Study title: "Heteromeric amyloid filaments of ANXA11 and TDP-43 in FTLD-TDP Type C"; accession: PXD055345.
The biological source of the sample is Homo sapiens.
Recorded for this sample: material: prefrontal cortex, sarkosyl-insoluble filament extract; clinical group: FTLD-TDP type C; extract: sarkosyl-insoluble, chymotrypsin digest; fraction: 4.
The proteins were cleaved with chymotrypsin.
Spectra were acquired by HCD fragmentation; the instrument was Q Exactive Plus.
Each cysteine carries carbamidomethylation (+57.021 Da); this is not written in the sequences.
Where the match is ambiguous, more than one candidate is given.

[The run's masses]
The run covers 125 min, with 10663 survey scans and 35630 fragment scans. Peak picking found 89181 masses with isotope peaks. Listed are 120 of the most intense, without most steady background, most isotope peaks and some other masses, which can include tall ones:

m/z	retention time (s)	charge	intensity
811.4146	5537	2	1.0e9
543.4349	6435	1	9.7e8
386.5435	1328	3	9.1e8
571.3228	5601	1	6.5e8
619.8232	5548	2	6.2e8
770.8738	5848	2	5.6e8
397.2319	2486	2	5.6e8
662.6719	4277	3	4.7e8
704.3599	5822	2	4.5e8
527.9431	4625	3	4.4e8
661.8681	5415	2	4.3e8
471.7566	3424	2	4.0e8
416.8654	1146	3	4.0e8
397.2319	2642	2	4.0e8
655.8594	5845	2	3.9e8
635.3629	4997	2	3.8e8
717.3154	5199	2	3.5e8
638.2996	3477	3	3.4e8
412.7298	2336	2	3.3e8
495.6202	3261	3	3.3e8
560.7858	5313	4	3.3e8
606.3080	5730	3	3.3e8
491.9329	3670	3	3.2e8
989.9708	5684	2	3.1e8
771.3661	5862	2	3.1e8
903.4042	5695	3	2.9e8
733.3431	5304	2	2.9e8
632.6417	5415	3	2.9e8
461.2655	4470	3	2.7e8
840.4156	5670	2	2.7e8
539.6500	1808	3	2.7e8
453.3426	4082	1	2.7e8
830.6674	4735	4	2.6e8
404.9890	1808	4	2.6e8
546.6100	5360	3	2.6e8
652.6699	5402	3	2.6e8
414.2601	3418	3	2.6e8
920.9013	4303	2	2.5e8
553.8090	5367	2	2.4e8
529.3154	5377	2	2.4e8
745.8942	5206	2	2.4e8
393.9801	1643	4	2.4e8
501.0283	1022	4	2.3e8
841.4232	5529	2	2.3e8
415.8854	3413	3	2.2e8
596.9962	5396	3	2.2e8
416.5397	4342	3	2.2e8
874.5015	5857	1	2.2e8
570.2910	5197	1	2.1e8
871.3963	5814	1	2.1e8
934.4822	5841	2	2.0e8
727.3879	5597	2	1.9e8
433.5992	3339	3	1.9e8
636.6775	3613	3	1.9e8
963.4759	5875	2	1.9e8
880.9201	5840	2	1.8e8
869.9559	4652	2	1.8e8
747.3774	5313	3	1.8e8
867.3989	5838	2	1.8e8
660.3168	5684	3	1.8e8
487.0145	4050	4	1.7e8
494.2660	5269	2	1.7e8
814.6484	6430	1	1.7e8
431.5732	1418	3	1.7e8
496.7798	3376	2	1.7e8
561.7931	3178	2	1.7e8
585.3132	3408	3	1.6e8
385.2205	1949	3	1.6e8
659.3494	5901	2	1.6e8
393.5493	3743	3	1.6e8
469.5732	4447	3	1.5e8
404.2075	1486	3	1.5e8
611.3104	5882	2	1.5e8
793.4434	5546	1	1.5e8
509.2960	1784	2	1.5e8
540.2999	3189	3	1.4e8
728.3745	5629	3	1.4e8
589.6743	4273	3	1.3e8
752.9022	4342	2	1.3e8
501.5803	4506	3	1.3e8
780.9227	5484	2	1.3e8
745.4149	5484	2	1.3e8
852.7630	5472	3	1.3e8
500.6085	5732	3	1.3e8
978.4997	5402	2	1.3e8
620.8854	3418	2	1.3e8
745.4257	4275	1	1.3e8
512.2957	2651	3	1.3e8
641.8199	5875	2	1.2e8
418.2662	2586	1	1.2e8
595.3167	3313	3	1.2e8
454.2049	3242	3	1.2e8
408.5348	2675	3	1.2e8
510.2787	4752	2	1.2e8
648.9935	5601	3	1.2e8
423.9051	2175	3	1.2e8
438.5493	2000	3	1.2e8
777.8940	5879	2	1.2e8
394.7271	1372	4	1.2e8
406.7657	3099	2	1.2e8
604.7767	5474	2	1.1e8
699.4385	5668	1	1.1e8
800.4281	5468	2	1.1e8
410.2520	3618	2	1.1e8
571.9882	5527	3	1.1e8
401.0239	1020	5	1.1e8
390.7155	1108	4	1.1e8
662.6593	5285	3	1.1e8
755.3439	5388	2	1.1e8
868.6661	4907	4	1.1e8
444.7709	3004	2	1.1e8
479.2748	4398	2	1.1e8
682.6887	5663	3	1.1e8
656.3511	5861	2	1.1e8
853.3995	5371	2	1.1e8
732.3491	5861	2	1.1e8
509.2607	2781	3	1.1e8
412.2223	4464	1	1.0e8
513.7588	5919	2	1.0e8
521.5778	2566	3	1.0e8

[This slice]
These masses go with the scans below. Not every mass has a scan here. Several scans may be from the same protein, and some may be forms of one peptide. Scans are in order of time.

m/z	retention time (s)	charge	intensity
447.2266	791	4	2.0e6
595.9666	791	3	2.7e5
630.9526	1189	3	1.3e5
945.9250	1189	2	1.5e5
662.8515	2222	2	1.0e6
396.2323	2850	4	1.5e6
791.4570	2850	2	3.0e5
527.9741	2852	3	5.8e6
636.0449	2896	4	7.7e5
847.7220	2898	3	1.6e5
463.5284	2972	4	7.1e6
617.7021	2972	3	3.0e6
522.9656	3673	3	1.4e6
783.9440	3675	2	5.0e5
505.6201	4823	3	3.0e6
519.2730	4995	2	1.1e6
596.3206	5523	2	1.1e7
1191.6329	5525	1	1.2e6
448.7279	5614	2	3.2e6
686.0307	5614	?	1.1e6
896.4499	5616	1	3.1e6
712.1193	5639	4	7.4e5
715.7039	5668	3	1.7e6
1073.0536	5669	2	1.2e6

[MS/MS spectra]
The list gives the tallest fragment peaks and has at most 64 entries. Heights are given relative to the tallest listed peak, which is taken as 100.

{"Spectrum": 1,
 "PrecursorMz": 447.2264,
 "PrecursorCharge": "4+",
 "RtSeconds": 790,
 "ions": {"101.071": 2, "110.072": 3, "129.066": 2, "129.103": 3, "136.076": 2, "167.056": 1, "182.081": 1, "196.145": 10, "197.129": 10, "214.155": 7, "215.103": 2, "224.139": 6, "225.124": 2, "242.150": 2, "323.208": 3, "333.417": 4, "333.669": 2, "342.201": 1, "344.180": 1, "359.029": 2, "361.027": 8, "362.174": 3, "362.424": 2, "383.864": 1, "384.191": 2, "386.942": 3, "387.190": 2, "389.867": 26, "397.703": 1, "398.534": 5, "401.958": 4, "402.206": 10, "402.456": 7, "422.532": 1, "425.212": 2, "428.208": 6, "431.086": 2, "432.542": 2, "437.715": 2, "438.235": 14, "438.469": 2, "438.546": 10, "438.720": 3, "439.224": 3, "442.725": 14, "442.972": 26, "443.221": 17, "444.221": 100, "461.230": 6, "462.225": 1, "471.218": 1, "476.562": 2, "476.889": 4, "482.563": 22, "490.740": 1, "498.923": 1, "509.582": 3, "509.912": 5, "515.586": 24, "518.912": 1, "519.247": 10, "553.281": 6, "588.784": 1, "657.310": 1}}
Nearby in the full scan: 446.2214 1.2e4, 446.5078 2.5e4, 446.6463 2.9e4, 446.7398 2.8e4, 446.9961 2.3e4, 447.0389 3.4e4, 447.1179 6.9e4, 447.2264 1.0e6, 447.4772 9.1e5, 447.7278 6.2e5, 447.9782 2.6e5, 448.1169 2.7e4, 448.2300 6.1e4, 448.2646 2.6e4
Fragment ions:
y1 +Y: 182.081
y3 +SR: 425.212
y10 2+: 462.225
y11 2+ +G: 490.740
y12 2+ +G: 519.247
y13 3+ +R: 398.534
y14 3+ +H: 444.221
y15 3+ +D: 482.563
y15 4+: 362.174
y16 3+ +V: 515.586
y16 4+: 386.942
y17 3+ +L: 553.281
b2 +QL: 242.150
y13-NH3 2+: 588.784
y14-NH3 2+: 657.310
b2-H2O: 224.139
b2-NH3: 225.124
b3-H2O: 323.208
b4-H2O: 438.235
a1: 101.071
a2: 214.155
precursor-H2O 4+: 442.725
precursor-NH3 4+: 442.972
int VD: 215.103
immonium H: 110.072
immonium Y: 136.076
y15 4+ iso1: 362.424
y16 4+ iso1: 387.190
precursor-NH3 4+ iso1: 443.221
Best match: QLVDHRGGGGGGGGRSRY - 0.99

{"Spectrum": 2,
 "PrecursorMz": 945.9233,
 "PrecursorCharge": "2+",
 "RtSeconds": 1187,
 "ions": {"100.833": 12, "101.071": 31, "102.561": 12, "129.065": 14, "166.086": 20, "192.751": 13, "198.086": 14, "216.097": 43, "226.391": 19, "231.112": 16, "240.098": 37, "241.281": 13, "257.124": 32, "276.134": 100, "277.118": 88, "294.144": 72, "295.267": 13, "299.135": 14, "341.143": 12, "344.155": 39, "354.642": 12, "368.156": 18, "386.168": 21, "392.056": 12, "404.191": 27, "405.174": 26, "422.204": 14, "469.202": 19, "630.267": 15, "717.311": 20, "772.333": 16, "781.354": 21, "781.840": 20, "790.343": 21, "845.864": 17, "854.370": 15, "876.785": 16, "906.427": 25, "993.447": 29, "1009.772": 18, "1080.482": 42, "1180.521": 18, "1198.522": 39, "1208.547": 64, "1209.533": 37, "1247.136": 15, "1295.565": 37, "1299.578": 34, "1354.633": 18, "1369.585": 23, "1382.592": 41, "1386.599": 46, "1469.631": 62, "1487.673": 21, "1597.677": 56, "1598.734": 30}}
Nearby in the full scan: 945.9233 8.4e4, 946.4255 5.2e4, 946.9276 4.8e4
Fragment ions:
y1 +F: 166.086
y2 +Q: 294.144
y3 +Q: 422.204
y11: 1198.522
y12 +T: 1299.578
y13 +S: 1386.599
y14 +T: 1487.673
b2 +GA: 129.065
b3 +S: 216.097
b10: 906.427
b11 +S: 993.447
b12 +S: 1080.482
b13 +Q: 1208.547
b14 +S: 1295.565
b15 +S: 1382.592
b16 +S: 1469.631
b17 +Q: 1597.677
y2-H2O: 276.134
y2-NH3: 277.118
y3-H2O: 404.191
y3-NH3: 405.174
y11-H2O: 1180.521
y13-NH3: 1369.585
b3-H2O: 198.086
b5-H2O: 386.168
b17-H2O 2+: 790.343
b18-H2O 2+: 854.370
a2: 101.071
int QQ: 257.124
int SQQ: 344.155
Best match: GASSTTSTGRSSQSSSQQF - 0.99

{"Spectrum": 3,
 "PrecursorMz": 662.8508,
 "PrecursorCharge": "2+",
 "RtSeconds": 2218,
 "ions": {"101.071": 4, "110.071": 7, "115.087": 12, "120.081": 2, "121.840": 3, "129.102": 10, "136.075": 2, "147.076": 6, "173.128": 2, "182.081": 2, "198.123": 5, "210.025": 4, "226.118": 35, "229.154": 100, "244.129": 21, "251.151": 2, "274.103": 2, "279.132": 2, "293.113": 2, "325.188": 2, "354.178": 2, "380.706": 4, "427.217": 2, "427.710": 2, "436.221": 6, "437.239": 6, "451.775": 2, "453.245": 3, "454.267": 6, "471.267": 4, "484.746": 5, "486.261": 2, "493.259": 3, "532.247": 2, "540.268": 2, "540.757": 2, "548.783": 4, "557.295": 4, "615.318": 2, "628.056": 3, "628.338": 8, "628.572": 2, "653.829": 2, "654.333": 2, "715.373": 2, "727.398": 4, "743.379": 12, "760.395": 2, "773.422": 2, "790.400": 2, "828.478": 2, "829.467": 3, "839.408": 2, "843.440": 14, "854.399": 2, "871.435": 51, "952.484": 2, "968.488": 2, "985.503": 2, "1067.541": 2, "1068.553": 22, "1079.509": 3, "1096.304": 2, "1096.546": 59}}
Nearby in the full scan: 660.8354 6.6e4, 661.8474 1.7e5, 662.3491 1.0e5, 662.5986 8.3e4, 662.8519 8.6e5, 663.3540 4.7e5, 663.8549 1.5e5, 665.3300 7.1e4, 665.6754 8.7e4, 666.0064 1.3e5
Fragment ions:
y2 +PL: 229.154
y4 +PQ: 454.267
b5: 471.267
b7 +SG: 615.318
b8 +Q: 743.379
b9 +Q: 871.435
b9 2+: 436.221
b10 +P: 968.488
b10 2+: 484.746
b11 +Q: 1096.546
b11 2+: 548.783
y4-NH3: 437.239
b9-NH3: 854.399
b9-H2O 2+: 427.217
b9-NH3 2+: 427.710
b11-NH3: 1079.509
b11-NH3 2+: 540.268
a9: 843.440
a11: 1068.553
precursor-NH3 2+: 654.333
int QP-CO: 198.123
int QP: 226.118
int QQP: 354.178
immonium Q: 101.071
Best match: SGIGRSGQQPQPL - 0.99

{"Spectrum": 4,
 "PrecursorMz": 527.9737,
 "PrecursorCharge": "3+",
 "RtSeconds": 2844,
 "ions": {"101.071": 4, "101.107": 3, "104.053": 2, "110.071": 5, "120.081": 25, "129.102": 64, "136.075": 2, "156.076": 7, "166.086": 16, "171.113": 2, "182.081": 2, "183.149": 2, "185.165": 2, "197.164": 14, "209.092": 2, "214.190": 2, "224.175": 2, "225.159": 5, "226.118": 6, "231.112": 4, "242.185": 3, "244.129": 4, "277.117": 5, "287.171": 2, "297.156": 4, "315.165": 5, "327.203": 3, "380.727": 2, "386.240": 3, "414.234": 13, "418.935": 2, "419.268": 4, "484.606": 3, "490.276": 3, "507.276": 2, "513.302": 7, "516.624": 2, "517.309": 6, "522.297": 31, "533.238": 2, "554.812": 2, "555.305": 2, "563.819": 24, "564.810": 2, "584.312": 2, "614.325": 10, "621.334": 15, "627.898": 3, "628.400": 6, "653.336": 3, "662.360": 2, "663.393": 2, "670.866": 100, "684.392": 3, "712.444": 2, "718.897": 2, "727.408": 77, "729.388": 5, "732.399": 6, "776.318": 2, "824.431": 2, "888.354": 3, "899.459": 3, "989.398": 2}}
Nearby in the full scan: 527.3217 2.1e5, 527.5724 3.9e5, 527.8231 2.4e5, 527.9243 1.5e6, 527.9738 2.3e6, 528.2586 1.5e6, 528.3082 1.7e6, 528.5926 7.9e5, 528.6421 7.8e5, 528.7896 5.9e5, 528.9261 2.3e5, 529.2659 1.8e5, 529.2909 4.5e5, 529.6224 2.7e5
Fragment ions:
y4: 517.309
y6 +PD: 729.388
y9 2+ +QIR: 563.819
y10 2+ +D: 621.334
y11 2+ +V: 670.866
y12 2+ +I: 727.408
b2 +KI: 242.185
y5-H2O: 614.325
y9-H2O 2+: 554.812
y9-NH3 2+: 555.305
y12-NH3 2+: 718.897
b2-H2O: 224.175
b2-NH3: 225.159
a1: 101.107
a2: 214.190
precursor-NH3 3+: 522.297
immonium Q: 101.071
Best match: KIVDQIRPDRQTL - 0.99

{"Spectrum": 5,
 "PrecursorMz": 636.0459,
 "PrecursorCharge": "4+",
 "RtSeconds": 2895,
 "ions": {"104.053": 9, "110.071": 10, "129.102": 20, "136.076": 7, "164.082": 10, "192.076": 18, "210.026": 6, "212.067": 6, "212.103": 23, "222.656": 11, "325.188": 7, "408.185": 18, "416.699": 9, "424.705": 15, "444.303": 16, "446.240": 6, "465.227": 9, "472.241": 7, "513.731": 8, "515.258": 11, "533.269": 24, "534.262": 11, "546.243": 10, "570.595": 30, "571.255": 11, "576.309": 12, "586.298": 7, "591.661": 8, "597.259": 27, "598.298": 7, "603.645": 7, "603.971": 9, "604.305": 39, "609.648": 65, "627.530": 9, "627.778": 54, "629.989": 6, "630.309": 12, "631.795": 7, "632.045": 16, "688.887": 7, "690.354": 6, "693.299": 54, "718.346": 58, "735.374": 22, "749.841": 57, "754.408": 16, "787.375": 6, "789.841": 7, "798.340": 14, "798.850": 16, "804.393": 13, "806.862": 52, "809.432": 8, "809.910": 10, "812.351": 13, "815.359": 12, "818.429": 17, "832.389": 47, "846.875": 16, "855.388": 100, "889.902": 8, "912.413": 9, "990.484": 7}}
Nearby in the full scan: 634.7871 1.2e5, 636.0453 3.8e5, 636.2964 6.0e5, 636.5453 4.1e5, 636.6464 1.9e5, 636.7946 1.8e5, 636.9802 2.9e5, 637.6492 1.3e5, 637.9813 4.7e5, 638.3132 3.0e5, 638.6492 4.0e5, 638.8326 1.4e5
Fragment ions:
y3 +RRL: 444.303
y3 2+: 222.656
y6 2+ +ECD: 424.705
y8 2+ +QD: 546.243
y9 2+ +Y: 627.778
y10 2+ +M: 693.299
y11 2+ +L: 749.841
y12 2+ +N: 806.862
y13 2+ +P: 855.388
y13 3+: 570.595
y14 2+ +N: 912.413
b5: 533.269
b6 +A: 604.305
b7 +N: 718.346
b8 +N: 832.389
b8 2+: 416.699
b9 2+ +P: 465.227
y13-NH3 2+: 846.875
b5-H2O: 515.258
b6-H2O: 586.298
b8-NH3: 815.359
b8-NH3 2+: 408.185
b10-NH3 2+: 513.731
a6: 576.309
a7: 690.354
a8: 804.393
int NP: 212.103
int PNL: 325.188
immonium M: 104.053
immonium Y: 136.076
Best match: RTTSSANNPNLMYQDECDRRL - 0.99

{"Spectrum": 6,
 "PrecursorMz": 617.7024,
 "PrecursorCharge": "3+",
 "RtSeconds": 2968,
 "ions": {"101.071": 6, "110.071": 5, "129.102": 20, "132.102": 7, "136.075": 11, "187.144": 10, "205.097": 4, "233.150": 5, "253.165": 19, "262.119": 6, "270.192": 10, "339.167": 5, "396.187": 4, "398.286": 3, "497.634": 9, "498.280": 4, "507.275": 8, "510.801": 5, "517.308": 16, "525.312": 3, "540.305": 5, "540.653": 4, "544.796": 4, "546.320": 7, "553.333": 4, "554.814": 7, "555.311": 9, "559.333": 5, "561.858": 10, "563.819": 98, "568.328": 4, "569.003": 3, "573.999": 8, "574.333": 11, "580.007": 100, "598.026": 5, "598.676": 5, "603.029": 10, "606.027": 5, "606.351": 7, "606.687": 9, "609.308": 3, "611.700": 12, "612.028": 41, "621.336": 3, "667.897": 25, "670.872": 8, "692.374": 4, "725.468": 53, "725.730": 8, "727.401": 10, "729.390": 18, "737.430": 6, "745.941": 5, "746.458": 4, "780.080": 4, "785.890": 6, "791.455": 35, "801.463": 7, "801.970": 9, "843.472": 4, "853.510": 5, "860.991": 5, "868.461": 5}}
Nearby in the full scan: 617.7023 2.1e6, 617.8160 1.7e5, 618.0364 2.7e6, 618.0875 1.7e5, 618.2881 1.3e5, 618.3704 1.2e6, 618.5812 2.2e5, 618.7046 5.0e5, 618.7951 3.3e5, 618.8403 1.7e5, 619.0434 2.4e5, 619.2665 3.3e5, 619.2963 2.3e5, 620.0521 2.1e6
Against scan 4, the neutral mass is about 269.19 Da heavier. The peaks in common include that scan's y4, y6, y9 2+, y10 2+, y11 2+ and y12 2+.
Fragment ions:
y1 +L: 132.102
y2 +T: 233.150
y4 +RQ: 517.308
y6 +PD: 729.390
y9 2+ +QIR: 563.819
y10 2+ +D: 621.336
y11 2+ +V: 670.872
y12 2+ +I: 727.401
y13 2+ +K: 791.455
y14 3+ +R: 580.007
b2 +IR: 270.192
b3 +K: 398.286
b6 +IVD: 725.468
b7 +Q: 853.510
b9 2+ +IR: 561.858
b11 2+ +PD: 667.897
b12 2+ +R: 745.941
y7-NH3: 868.461
y9-H2O 2+: 554.814
y9-NH3 2+: 555.311
y14-NH3 2+: 860.991
b2-NH3: 253.165
b12-NH3 2+: 737.430
b13-NH3 2+: 801.463
precursor-H2O 3+: 611.700
precursor-NH3 3+: 612.028
immonium Q: 101.071
b13-NH3 2+ iso1: 801.970
Best match: IRKIVDQIRPDRQTL - 0.99

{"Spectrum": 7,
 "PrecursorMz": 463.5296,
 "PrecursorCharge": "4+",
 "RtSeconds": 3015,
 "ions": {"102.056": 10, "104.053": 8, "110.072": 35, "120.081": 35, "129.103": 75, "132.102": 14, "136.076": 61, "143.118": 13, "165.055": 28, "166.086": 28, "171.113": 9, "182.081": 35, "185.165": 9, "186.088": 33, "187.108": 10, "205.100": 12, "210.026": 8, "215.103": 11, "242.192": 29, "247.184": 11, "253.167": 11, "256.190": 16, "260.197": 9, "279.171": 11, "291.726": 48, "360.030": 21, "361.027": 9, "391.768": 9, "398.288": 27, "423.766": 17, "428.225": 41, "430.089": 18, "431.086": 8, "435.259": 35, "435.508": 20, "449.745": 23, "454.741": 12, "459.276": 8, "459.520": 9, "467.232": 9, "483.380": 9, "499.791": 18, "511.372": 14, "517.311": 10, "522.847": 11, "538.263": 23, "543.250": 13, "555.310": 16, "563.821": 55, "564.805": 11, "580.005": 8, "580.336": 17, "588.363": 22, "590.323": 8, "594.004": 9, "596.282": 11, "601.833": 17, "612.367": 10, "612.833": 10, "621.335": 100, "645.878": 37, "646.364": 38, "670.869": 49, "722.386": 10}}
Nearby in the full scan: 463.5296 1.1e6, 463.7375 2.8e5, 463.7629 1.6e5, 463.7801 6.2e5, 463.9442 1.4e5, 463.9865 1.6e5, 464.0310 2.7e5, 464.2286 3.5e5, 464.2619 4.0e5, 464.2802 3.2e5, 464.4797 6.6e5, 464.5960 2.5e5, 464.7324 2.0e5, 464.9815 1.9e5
Same neutral mass as scan 6, in a different charge state. Shared peaks include that scan's b3, y1, y4, y9 2+, y10 2+, y11 2+ and y14 3+.
Fragment ions:
y1 +L: 132.102
y4 +RQT: 517.311
y8 2+: 499.791
y9 2+ +Q: 563.821
y10 2+ +D: 621.335
y11 2+ +V: 670.869
y14 3+ +RKI: 580.005
y14 4+: 435.259
b3 +IRK: 398.288
b4 +I: 511.372
b4 2+: 256.190
y9-NH3 2+: 555.310
b2-NH3: 253.167
b4-H2O 2+: 247.184
a4: 483.380
precursor-NH3 4+: 459.276
y14 4+ iso1: 435.508
Best match: IRKIVDQIRPDRQTL - 0.99

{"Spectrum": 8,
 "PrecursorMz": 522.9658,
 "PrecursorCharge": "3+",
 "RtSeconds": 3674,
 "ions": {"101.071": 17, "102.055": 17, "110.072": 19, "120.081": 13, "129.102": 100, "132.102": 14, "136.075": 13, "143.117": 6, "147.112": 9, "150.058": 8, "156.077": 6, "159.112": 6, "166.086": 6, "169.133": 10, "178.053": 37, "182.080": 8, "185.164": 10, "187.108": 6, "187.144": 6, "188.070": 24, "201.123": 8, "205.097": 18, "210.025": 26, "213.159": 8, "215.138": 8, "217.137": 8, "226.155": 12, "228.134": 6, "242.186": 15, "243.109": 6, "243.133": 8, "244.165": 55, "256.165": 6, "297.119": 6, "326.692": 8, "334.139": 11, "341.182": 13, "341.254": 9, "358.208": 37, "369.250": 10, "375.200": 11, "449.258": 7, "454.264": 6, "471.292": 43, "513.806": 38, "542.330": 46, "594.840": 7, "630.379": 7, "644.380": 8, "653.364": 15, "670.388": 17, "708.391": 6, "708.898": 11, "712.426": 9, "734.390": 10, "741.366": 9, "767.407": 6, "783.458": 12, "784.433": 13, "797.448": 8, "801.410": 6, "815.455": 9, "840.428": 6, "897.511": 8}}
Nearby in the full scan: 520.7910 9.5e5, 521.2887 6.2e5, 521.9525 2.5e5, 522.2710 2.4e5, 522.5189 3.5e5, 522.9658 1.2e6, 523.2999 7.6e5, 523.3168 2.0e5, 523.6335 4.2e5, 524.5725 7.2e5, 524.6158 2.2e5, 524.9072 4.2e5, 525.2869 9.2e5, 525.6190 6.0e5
Fragment ions:
y1 +K: 147.112
y2 +P: 244.165
y3 +N: 358.208
y4 +I: 471.292
y5 +A: 542.330
y6 +Q: 670.388
y7 +N: 784.433
b2 +IK: 242.186
b3 +V: 341.254
b6 +LEE: 712.426
b7 +A: 783.458
b8 +N: 897.511
b8 2+: 449.258
y1-H2O: 129.102
y2-H2O: 226.155
y3-NH3: 341.182
y4-NH3: 454.264
y6-NH3: 653.364
y7-NH3: 767.407
immonium Q: 101.071
immonium E: 102.055
Best match: IKVLEEANQAINPK - 0.99

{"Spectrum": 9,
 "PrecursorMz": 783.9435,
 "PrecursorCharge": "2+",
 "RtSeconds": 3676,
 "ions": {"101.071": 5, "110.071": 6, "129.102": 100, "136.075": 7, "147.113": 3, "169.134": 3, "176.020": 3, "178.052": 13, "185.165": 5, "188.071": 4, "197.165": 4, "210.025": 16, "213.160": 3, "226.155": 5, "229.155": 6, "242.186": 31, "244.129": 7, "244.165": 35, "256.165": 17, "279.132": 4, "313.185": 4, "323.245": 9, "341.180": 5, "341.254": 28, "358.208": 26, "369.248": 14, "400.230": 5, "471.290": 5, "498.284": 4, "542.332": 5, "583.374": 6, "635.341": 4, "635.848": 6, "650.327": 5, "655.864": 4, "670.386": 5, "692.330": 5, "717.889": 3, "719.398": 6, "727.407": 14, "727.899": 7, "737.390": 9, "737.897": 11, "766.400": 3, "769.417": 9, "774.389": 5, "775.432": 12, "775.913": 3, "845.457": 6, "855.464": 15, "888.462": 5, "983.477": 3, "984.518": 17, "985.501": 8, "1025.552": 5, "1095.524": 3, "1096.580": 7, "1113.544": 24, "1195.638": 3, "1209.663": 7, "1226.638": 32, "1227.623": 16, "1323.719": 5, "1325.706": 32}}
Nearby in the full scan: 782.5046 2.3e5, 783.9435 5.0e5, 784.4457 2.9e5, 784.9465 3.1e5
The same neutral mass as scan 8, in a different charge state and at about the same time. Recurring here: scan 8's b2, b3, y1, y2, y3, y4, y5 and y6.
Fragment ions:
y1 +K: 147.113
y2 +P: 244.165
y3 +N: 358.208
y4 +I: 471.290
y5 +A: 542.332
y6 +Q: 670.386
y8 +AN: 855.464
y9 +E: 984.518
y10 +E: 1113.544
y11 +L: 1226.638
y12 +V: 1325.706
y13 2+ +K: 727.407
b2 +IK: 242.186
b3 +V: 341.254
b5 +LE: 583.374
b9: 1025.552
b10 +A: 1096.580
b11 +I: 1209.663
b12 +N: 1323.719
y1-H2O: 129.102
y2-H2O: 226.155
y3-NH3: 341.180
y10-H2O: 1095.524
b3-H2O: 323.245
precursor-NH3 2+: 775.432
int VL-CO: 185.165
int VL: 213.160
int QAI: 313.185
immonium Q: 101.071
Best match: IKVLEEANQAINPK - 0.99

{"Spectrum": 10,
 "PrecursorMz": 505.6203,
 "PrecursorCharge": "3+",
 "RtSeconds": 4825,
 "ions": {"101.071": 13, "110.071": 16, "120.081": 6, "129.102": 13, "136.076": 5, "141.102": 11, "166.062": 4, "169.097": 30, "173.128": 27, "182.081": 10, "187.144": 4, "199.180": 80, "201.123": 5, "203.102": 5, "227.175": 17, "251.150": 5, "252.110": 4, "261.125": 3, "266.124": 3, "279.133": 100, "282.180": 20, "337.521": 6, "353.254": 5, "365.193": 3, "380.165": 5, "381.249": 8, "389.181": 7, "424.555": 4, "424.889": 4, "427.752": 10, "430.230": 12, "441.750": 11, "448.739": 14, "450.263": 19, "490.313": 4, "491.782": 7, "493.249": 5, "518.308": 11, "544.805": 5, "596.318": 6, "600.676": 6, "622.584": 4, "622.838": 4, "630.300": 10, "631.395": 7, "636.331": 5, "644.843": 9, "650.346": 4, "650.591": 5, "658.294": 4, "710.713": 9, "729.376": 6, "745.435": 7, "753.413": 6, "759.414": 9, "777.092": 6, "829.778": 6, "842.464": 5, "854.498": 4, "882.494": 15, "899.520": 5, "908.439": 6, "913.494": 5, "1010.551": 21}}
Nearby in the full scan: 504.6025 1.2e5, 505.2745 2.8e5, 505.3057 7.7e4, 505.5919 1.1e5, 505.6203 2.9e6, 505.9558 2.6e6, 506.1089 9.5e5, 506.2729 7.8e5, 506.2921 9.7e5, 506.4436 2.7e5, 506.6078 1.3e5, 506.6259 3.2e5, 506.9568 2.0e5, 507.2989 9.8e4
Fragment ions:
y1 +Y: 182.081
y2 +P: 279.133
y5 +NHQ: 658.294
y7 +HI: 908.439
y10 2+ +AIV: 596.318
y11 2+ +P: 644.843
y11 3+: 430.230
b2 +LL: 227.175
y2-H2O: 261.125
y3-H2O: 389.181
y11-NH3 2+: 636.331
a2: 199.180
int LPA: 282.180
int HIN: 365.193
int NHQ: 380.165
int PAIV: 381.249
int INHQ: 493.249
int PAIVH: 518.308
int PAIVHI: 631.395
immonium Q: 101.071
immonium H: 110.071
immonium Y: 136.076
Best match: LLPAIVHINHQPY - 0.99

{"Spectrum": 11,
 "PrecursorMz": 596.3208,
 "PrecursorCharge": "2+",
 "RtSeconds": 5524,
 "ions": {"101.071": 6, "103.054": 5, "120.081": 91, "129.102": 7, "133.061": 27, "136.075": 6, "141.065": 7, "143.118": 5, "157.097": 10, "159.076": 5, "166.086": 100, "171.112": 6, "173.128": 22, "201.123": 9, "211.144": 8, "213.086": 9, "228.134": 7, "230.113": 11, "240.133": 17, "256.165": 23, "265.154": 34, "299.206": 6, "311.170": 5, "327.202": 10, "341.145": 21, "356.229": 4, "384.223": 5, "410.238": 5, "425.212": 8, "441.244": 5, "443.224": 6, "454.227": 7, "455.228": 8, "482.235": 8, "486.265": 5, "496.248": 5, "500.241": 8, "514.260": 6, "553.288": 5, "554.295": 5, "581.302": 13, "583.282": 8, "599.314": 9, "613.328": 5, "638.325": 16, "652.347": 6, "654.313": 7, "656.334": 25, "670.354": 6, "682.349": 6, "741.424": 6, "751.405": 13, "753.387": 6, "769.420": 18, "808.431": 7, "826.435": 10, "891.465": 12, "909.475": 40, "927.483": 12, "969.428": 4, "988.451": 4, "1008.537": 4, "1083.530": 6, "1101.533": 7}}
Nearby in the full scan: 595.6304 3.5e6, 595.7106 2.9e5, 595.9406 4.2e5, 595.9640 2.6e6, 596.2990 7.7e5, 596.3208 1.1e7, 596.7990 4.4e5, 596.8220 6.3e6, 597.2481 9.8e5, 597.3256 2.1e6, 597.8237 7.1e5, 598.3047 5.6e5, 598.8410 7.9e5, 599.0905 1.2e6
Fragment ions:
y1 +F: 166.086
y2 +V: 265.154
b2 +VG: 157.097
b3 +V: 256.165
b4 +A: 327.202
b5 +G: 384.223
b8 +SGA: 599.314
b9 +G: 656.334
b10 +I: 769.420
b11 +G: 826.435
b12 +T: 927.483
b8-H2O: 581.302
b9-H2O: 638.325
b10-H2O: 751.405
b12-H2O: 909.475
b13-H2O: 1008.537
a2: 129.102
a4: 299.206
a5: 356.229
a10: 741.424
int GT-H2O: 141.065
int VA-CO: 143.118
int GT: 159.076
int VA: 171.112
int TV-CO: 173.128
int TV: 201.123
int GVA: 228.134
immonium F: 120.081
Best match: VGVAGSGAGIGTVF - 0.99

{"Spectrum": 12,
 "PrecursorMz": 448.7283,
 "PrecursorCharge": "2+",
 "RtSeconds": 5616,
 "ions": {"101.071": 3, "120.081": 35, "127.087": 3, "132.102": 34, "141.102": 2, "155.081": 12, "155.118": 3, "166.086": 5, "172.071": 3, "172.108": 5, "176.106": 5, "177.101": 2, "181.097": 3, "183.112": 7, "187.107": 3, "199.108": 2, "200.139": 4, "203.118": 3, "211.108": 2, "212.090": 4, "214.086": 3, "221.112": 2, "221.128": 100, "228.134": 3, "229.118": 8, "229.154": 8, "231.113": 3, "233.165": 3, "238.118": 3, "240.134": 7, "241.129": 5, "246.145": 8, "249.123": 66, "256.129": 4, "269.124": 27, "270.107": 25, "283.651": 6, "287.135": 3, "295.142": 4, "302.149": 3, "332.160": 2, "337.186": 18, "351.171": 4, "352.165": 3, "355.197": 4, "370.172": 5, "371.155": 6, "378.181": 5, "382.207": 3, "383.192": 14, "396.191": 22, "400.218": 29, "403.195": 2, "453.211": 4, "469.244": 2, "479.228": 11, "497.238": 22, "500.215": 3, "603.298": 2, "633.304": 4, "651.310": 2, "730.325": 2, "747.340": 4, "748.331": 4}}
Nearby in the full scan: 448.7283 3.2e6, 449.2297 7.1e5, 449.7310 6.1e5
Fragment ions:
y1 +L: 132.102
y2 +N: 246.145
y4 +PG: 400.218
b2 +TF: 249.123
b3 +F: 396.191
b4 +T: 497.238
b6 +PG: 651.310
y2-H2O: 228.134
y2-NH3: 229.118
y4-H2O: 382.207
y4-NH3: 383.192
b2-H2O: 231.113
b3-H2O: 378.181
b4-H2O: 479.228
b6-H2O: 633.304
b7-H2O: 747.340
b7-NH3: 748.331
a2: 221.128
a4: 469.244
int PG-CO: 127.087
int PG: 155.081
int GN: 172.071
int TP-H2O: 181.097
int TP: 199.108
int TPG-H2O: 238.118
int TPG: 256.129
int PGN: 269.124
int FF: 295.142
int TPGN: 370.172
int FTPG: 403.195
immonium F: 120.081
Best match: TFFTPGNL - 0.99

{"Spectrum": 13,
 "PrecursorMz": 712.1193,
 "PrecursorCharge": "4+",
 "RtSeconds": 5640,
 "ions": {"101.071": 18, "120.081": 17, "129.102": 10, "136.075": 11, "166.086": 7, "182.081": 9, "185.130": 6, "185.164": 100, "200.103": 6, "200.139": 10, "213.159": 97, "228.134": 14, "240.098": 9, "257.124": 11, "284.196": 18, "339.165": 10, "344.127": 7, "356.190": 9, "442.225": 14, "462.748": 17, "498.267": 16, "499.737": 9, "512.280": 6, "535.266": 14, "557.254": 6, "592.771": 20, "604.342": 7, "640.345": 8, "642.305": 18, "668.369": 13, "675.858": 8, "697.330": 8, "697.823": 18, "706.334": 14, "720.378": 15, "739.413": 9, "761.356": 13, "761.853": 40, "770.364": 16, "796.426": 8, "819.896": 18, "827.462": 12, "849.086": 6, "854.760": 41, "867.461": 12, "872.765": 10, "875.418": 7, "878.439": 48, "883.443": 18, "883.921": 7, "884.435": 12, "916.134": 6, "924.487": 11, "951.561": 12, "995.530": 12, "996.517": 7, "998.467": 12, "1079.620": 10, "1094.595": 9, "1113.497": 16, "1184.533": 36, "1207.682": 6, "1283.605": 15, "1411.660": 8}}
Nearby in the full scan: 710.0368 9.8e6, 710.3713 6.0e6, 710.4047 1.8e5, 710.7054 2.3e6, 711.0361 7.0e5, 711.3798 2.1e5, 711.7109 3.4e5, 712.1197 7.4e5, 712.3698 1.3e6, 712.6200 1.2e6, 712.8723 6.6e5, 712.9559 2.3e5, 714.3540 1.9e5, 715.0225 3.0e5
Fragment ions:
y4: 535.266
y6 +GK: 720.378
y7 +Y: 883.443
y7 2+: 442.225
y8 +D: 998.467
y8 2+: 499.737
y9 +D: 1113.497
y9 2+: 557.254
y10 +A: 1184.533
y10 2+: 592.771
y11 +V: 1283.605
y11 2+: 642.305
y12 +Q: 1411.660
y12 2+: 706.334
y13 2+ +Q: 770.364
y14 2+ +V: 819.896
y15 2+ +Q: 883.921
y22 3+: 854.760
y23 3+ +A: 878.439
y24 3+ +L: 916.134
b2 +VL: 213.159
b3 +A: 284.196
b9: 951.561
b10 +Q: 1079.620
b11 +Q: 1207.682
b11 2+: 604.342
y12-H2O 2+: 697.330
y12-NH3 2+: 697.823
y13-H2O 2+: 761.356
y13-NH3 2+: 761.853
y15-NH3 2+: 875.418
a2: 185.164
int LA: 185.130
int AQ: 200.103
int QV-CO: 200.139
int QV: 228.134
int QQ: 257.124
int QQV: 356.190
int PTRELA: 668.369
immonium Q: 101.071
immonium Y: 136.075
Best match: VLAPTRELAQQVQQVADDYGKCSRL - 0.99

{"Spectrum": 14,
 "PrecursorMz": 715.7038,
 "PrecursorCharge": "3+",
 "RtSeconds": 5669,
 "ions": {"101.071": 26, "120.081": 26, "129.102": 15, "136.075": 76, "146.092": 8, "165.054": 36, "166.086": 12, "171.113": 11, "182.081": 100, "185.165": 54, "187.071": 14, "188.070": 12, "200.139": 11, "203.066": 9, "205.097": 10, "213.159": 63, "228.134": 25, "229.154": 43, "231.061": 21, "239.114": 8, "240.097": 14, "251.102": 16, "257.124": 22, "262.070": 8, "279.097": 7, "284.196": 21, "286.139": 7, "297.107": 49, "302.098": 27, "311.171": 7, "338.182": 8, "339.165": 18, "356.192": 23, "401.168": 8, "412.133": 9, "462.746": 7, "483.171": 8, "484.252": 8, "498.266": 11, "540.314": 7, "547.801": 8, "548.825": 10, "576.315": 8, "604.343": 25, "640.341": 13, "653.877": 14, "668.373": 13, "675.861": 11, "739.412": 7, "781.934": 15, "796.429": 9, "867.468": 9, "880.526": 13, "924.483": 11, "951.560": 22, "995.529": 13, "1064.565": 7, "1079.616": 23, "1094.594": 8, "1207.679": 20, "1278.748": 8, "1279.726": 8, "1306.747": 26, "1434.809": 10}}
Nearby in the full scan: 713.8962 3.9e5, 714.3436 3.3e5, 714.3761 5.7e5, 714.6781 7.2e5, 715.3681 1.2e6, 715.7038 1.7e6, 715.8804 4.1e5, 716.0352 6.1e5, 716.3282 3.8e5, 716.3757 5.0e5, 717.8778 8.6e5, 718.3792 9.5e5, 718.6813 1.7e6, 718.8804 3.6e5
Fragment ions:
y1 +Y: 182.081
y2 +D: 297.107
y3 +D: 412.133
y4 +A: 483.171
b2 +VL: 213.159
b3 +A: 284.196
b8: 880.526
b9 +A: 951.560
b10 +Q: 1079.616
b10 2+: 540.314
b11 +Q: 1207.679
b11 2+: 604.343
b12 +V: 1306.747
b12 2+: 653.877
b13 +Q: 1434.809
b14 2+ +Q: 781.934
y2-H2O: 279.097
a2: 185.165
a12: 1278.748
int VA: 171.113
int AD: 187.071
int QV-CO: 200.139
int DD-CO: 203.066
int QV: 228.134
int DD: 231.061
int QQ: 257.124
int VAD: 286.139
int ADD: 302.098
int QQV: 356.192
int VADD: 401.168
int PTRE: 484.252
int PTRELA: 668.373
immonium Q: 101.071
immonium Y: 136.075
Best match: VLAPTRELAQQVQQVADDY via the M+1 peak - 0.99

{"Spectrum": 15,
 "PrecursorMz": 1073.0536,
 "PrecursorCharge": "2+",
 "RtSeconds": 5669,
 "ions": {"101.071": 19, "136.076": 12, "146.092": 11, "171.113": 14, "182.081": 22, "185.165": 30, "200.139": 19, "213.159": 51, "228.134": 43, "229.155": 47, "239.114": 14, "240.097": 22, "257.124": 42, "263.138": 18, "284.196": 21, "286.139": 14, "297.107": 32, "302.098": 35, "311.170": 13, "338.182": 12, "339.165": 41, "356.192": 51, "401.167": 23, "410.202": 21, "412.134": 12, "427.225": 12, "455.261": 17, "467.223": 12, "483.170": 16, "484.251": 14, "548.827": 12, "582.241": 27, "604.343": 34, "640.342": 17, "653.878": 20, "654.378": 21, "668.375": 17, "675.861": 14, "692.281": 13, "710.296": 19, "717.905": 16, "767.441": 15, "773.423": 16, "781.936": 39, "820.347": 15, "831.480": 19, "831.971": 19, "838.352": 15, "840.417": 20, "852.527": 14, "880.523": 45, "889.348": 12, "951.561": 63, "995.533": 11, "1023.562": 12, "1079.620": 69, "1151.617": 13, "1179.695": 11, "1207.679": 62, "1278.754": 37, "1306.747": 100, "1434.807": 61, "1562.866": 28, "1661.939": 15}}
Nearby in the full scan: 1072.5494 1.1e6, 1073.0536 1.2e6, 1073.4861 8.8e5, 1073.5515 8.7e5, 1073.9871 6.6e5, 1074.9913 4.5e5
Fragment ions:
y1 +Y: 182.081
y2 +D: 297.107
y3 +D: 412.134
y4 +A: 483.170
y5 +V: 582.241
y6 +Q: 710.296
y7 +Q: 838.352
b2 +VL: 213.159
b3 +A: 284.196
b7: 767.441
b8 +L: 880.523
b9 +A: 951.561
b10 +Q: 1079.620
b11 +Q: 1207.679
b11 2+: 604.343
b12 +V: 1306.747
b12 2+: 653.878
b13 +Q: 1434.807
b13 2+: 717.905
b14 +Q: 1562.866
b14 2+: 781.936
b15 +V: 1661.939
y6-H2O: 692.281
y7-H2O: 820.347
b14-NH3 2+: 773.423
a2: 185.165
a8: 852.527
a12: 1278.754
int VA: 171.113
int QV-CO: 200.139
int QV: 228.134
int QQ: 257.124
int VAD: 286.139
int ADD: 302.098
int QQV: 356.192
int VADD: 401.167
int VQQV: 455.261
int PTRE: 484.251
int PTRELA: 668.375
immonium Q: 101.071
immonium Y: 136.076
b12 2+ iso1: 654.378
Best match: VLAPTRELAQQVQQVADDY via the M+1 peak - 0.99

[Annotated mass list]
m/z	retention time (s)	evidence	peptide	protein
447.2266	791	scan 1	QLVDHRGGGGGGGGRSRY	DDX17
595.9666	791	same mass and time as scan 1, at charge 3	QLVDHRGGGGGGGGRSRY	DDX17
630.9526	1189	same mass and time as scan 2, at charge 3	GASSTTSTGRSSQSSSQQF	DDX17
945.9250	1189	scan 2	GASSTTSTGRSSQSSSQQF	DDX17
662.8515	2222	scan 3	SGIGRSGQQPQPL	DDX17
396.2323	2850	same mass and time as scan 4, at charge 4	KIVDQIRPDRQTL	DDX17 (or a close relative)
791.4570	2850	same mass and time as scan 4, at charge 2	KIVDQIRPDRQTL	DDX17 (or a close relative)
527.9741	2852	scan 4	KIVDQIRPDRQTL	DDX17 (or a close relative)
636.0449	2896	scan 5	RTTSSANNPNLMYQDECDRRL	DDX17
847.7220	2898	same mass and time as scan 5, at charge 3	RTTSSANNPNLMYQDECDRRL	DDX17
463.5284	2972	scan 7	IRKIVDQIRPDRQTL	DDX17 (or a close relative)
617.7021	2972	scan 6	IRKIVDQIRPDRQTL	DDX17 (or a close relative)
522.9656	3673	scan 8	IKVLEEANQAINPK	DDX17
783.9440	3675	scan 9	IKVLEEANQAINPK	DDX17
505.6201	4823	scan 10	LLPAIVHINHQPY	DDX17
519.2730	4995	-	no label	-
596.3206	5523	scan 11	VGVAGSGAGIGTVF	ATP5MC1 (or a close relative)
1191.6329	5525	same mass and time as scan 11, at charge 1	VGVAGSGAGIGTVF	ATP5MC1 (or a close relative)
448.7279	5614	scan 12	TFFTPGNL	DDX17
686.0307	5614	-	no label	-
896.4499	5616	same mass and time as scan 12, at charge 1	TFFTPGNL	DDX17
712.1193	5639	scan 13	VLAPTRELAQQVQQVADDYGKCSRL	DDX17
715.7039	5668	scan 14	VLAPTRELAQQVQQVADDY via the M+1 peak	DDX17
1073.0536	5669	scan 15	VLAPTRELAQQVQQVADDY via the M+1 peak	DDX17

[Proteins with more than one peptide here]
- Scans 1, 2, 3, 4, 5, 6, 7, 8, 9, 10, 12, 13, 14 and 15: 11 peptides of Probable ATP-dependent RNA helicase DDX17 (DDX17, Q92841). These scans cover residues 226-238, 249-273, 339-353, 520-527, 534-547, 550-588 and 661-692 of its 729 residues. 2 of the peptides could also come from a close relative.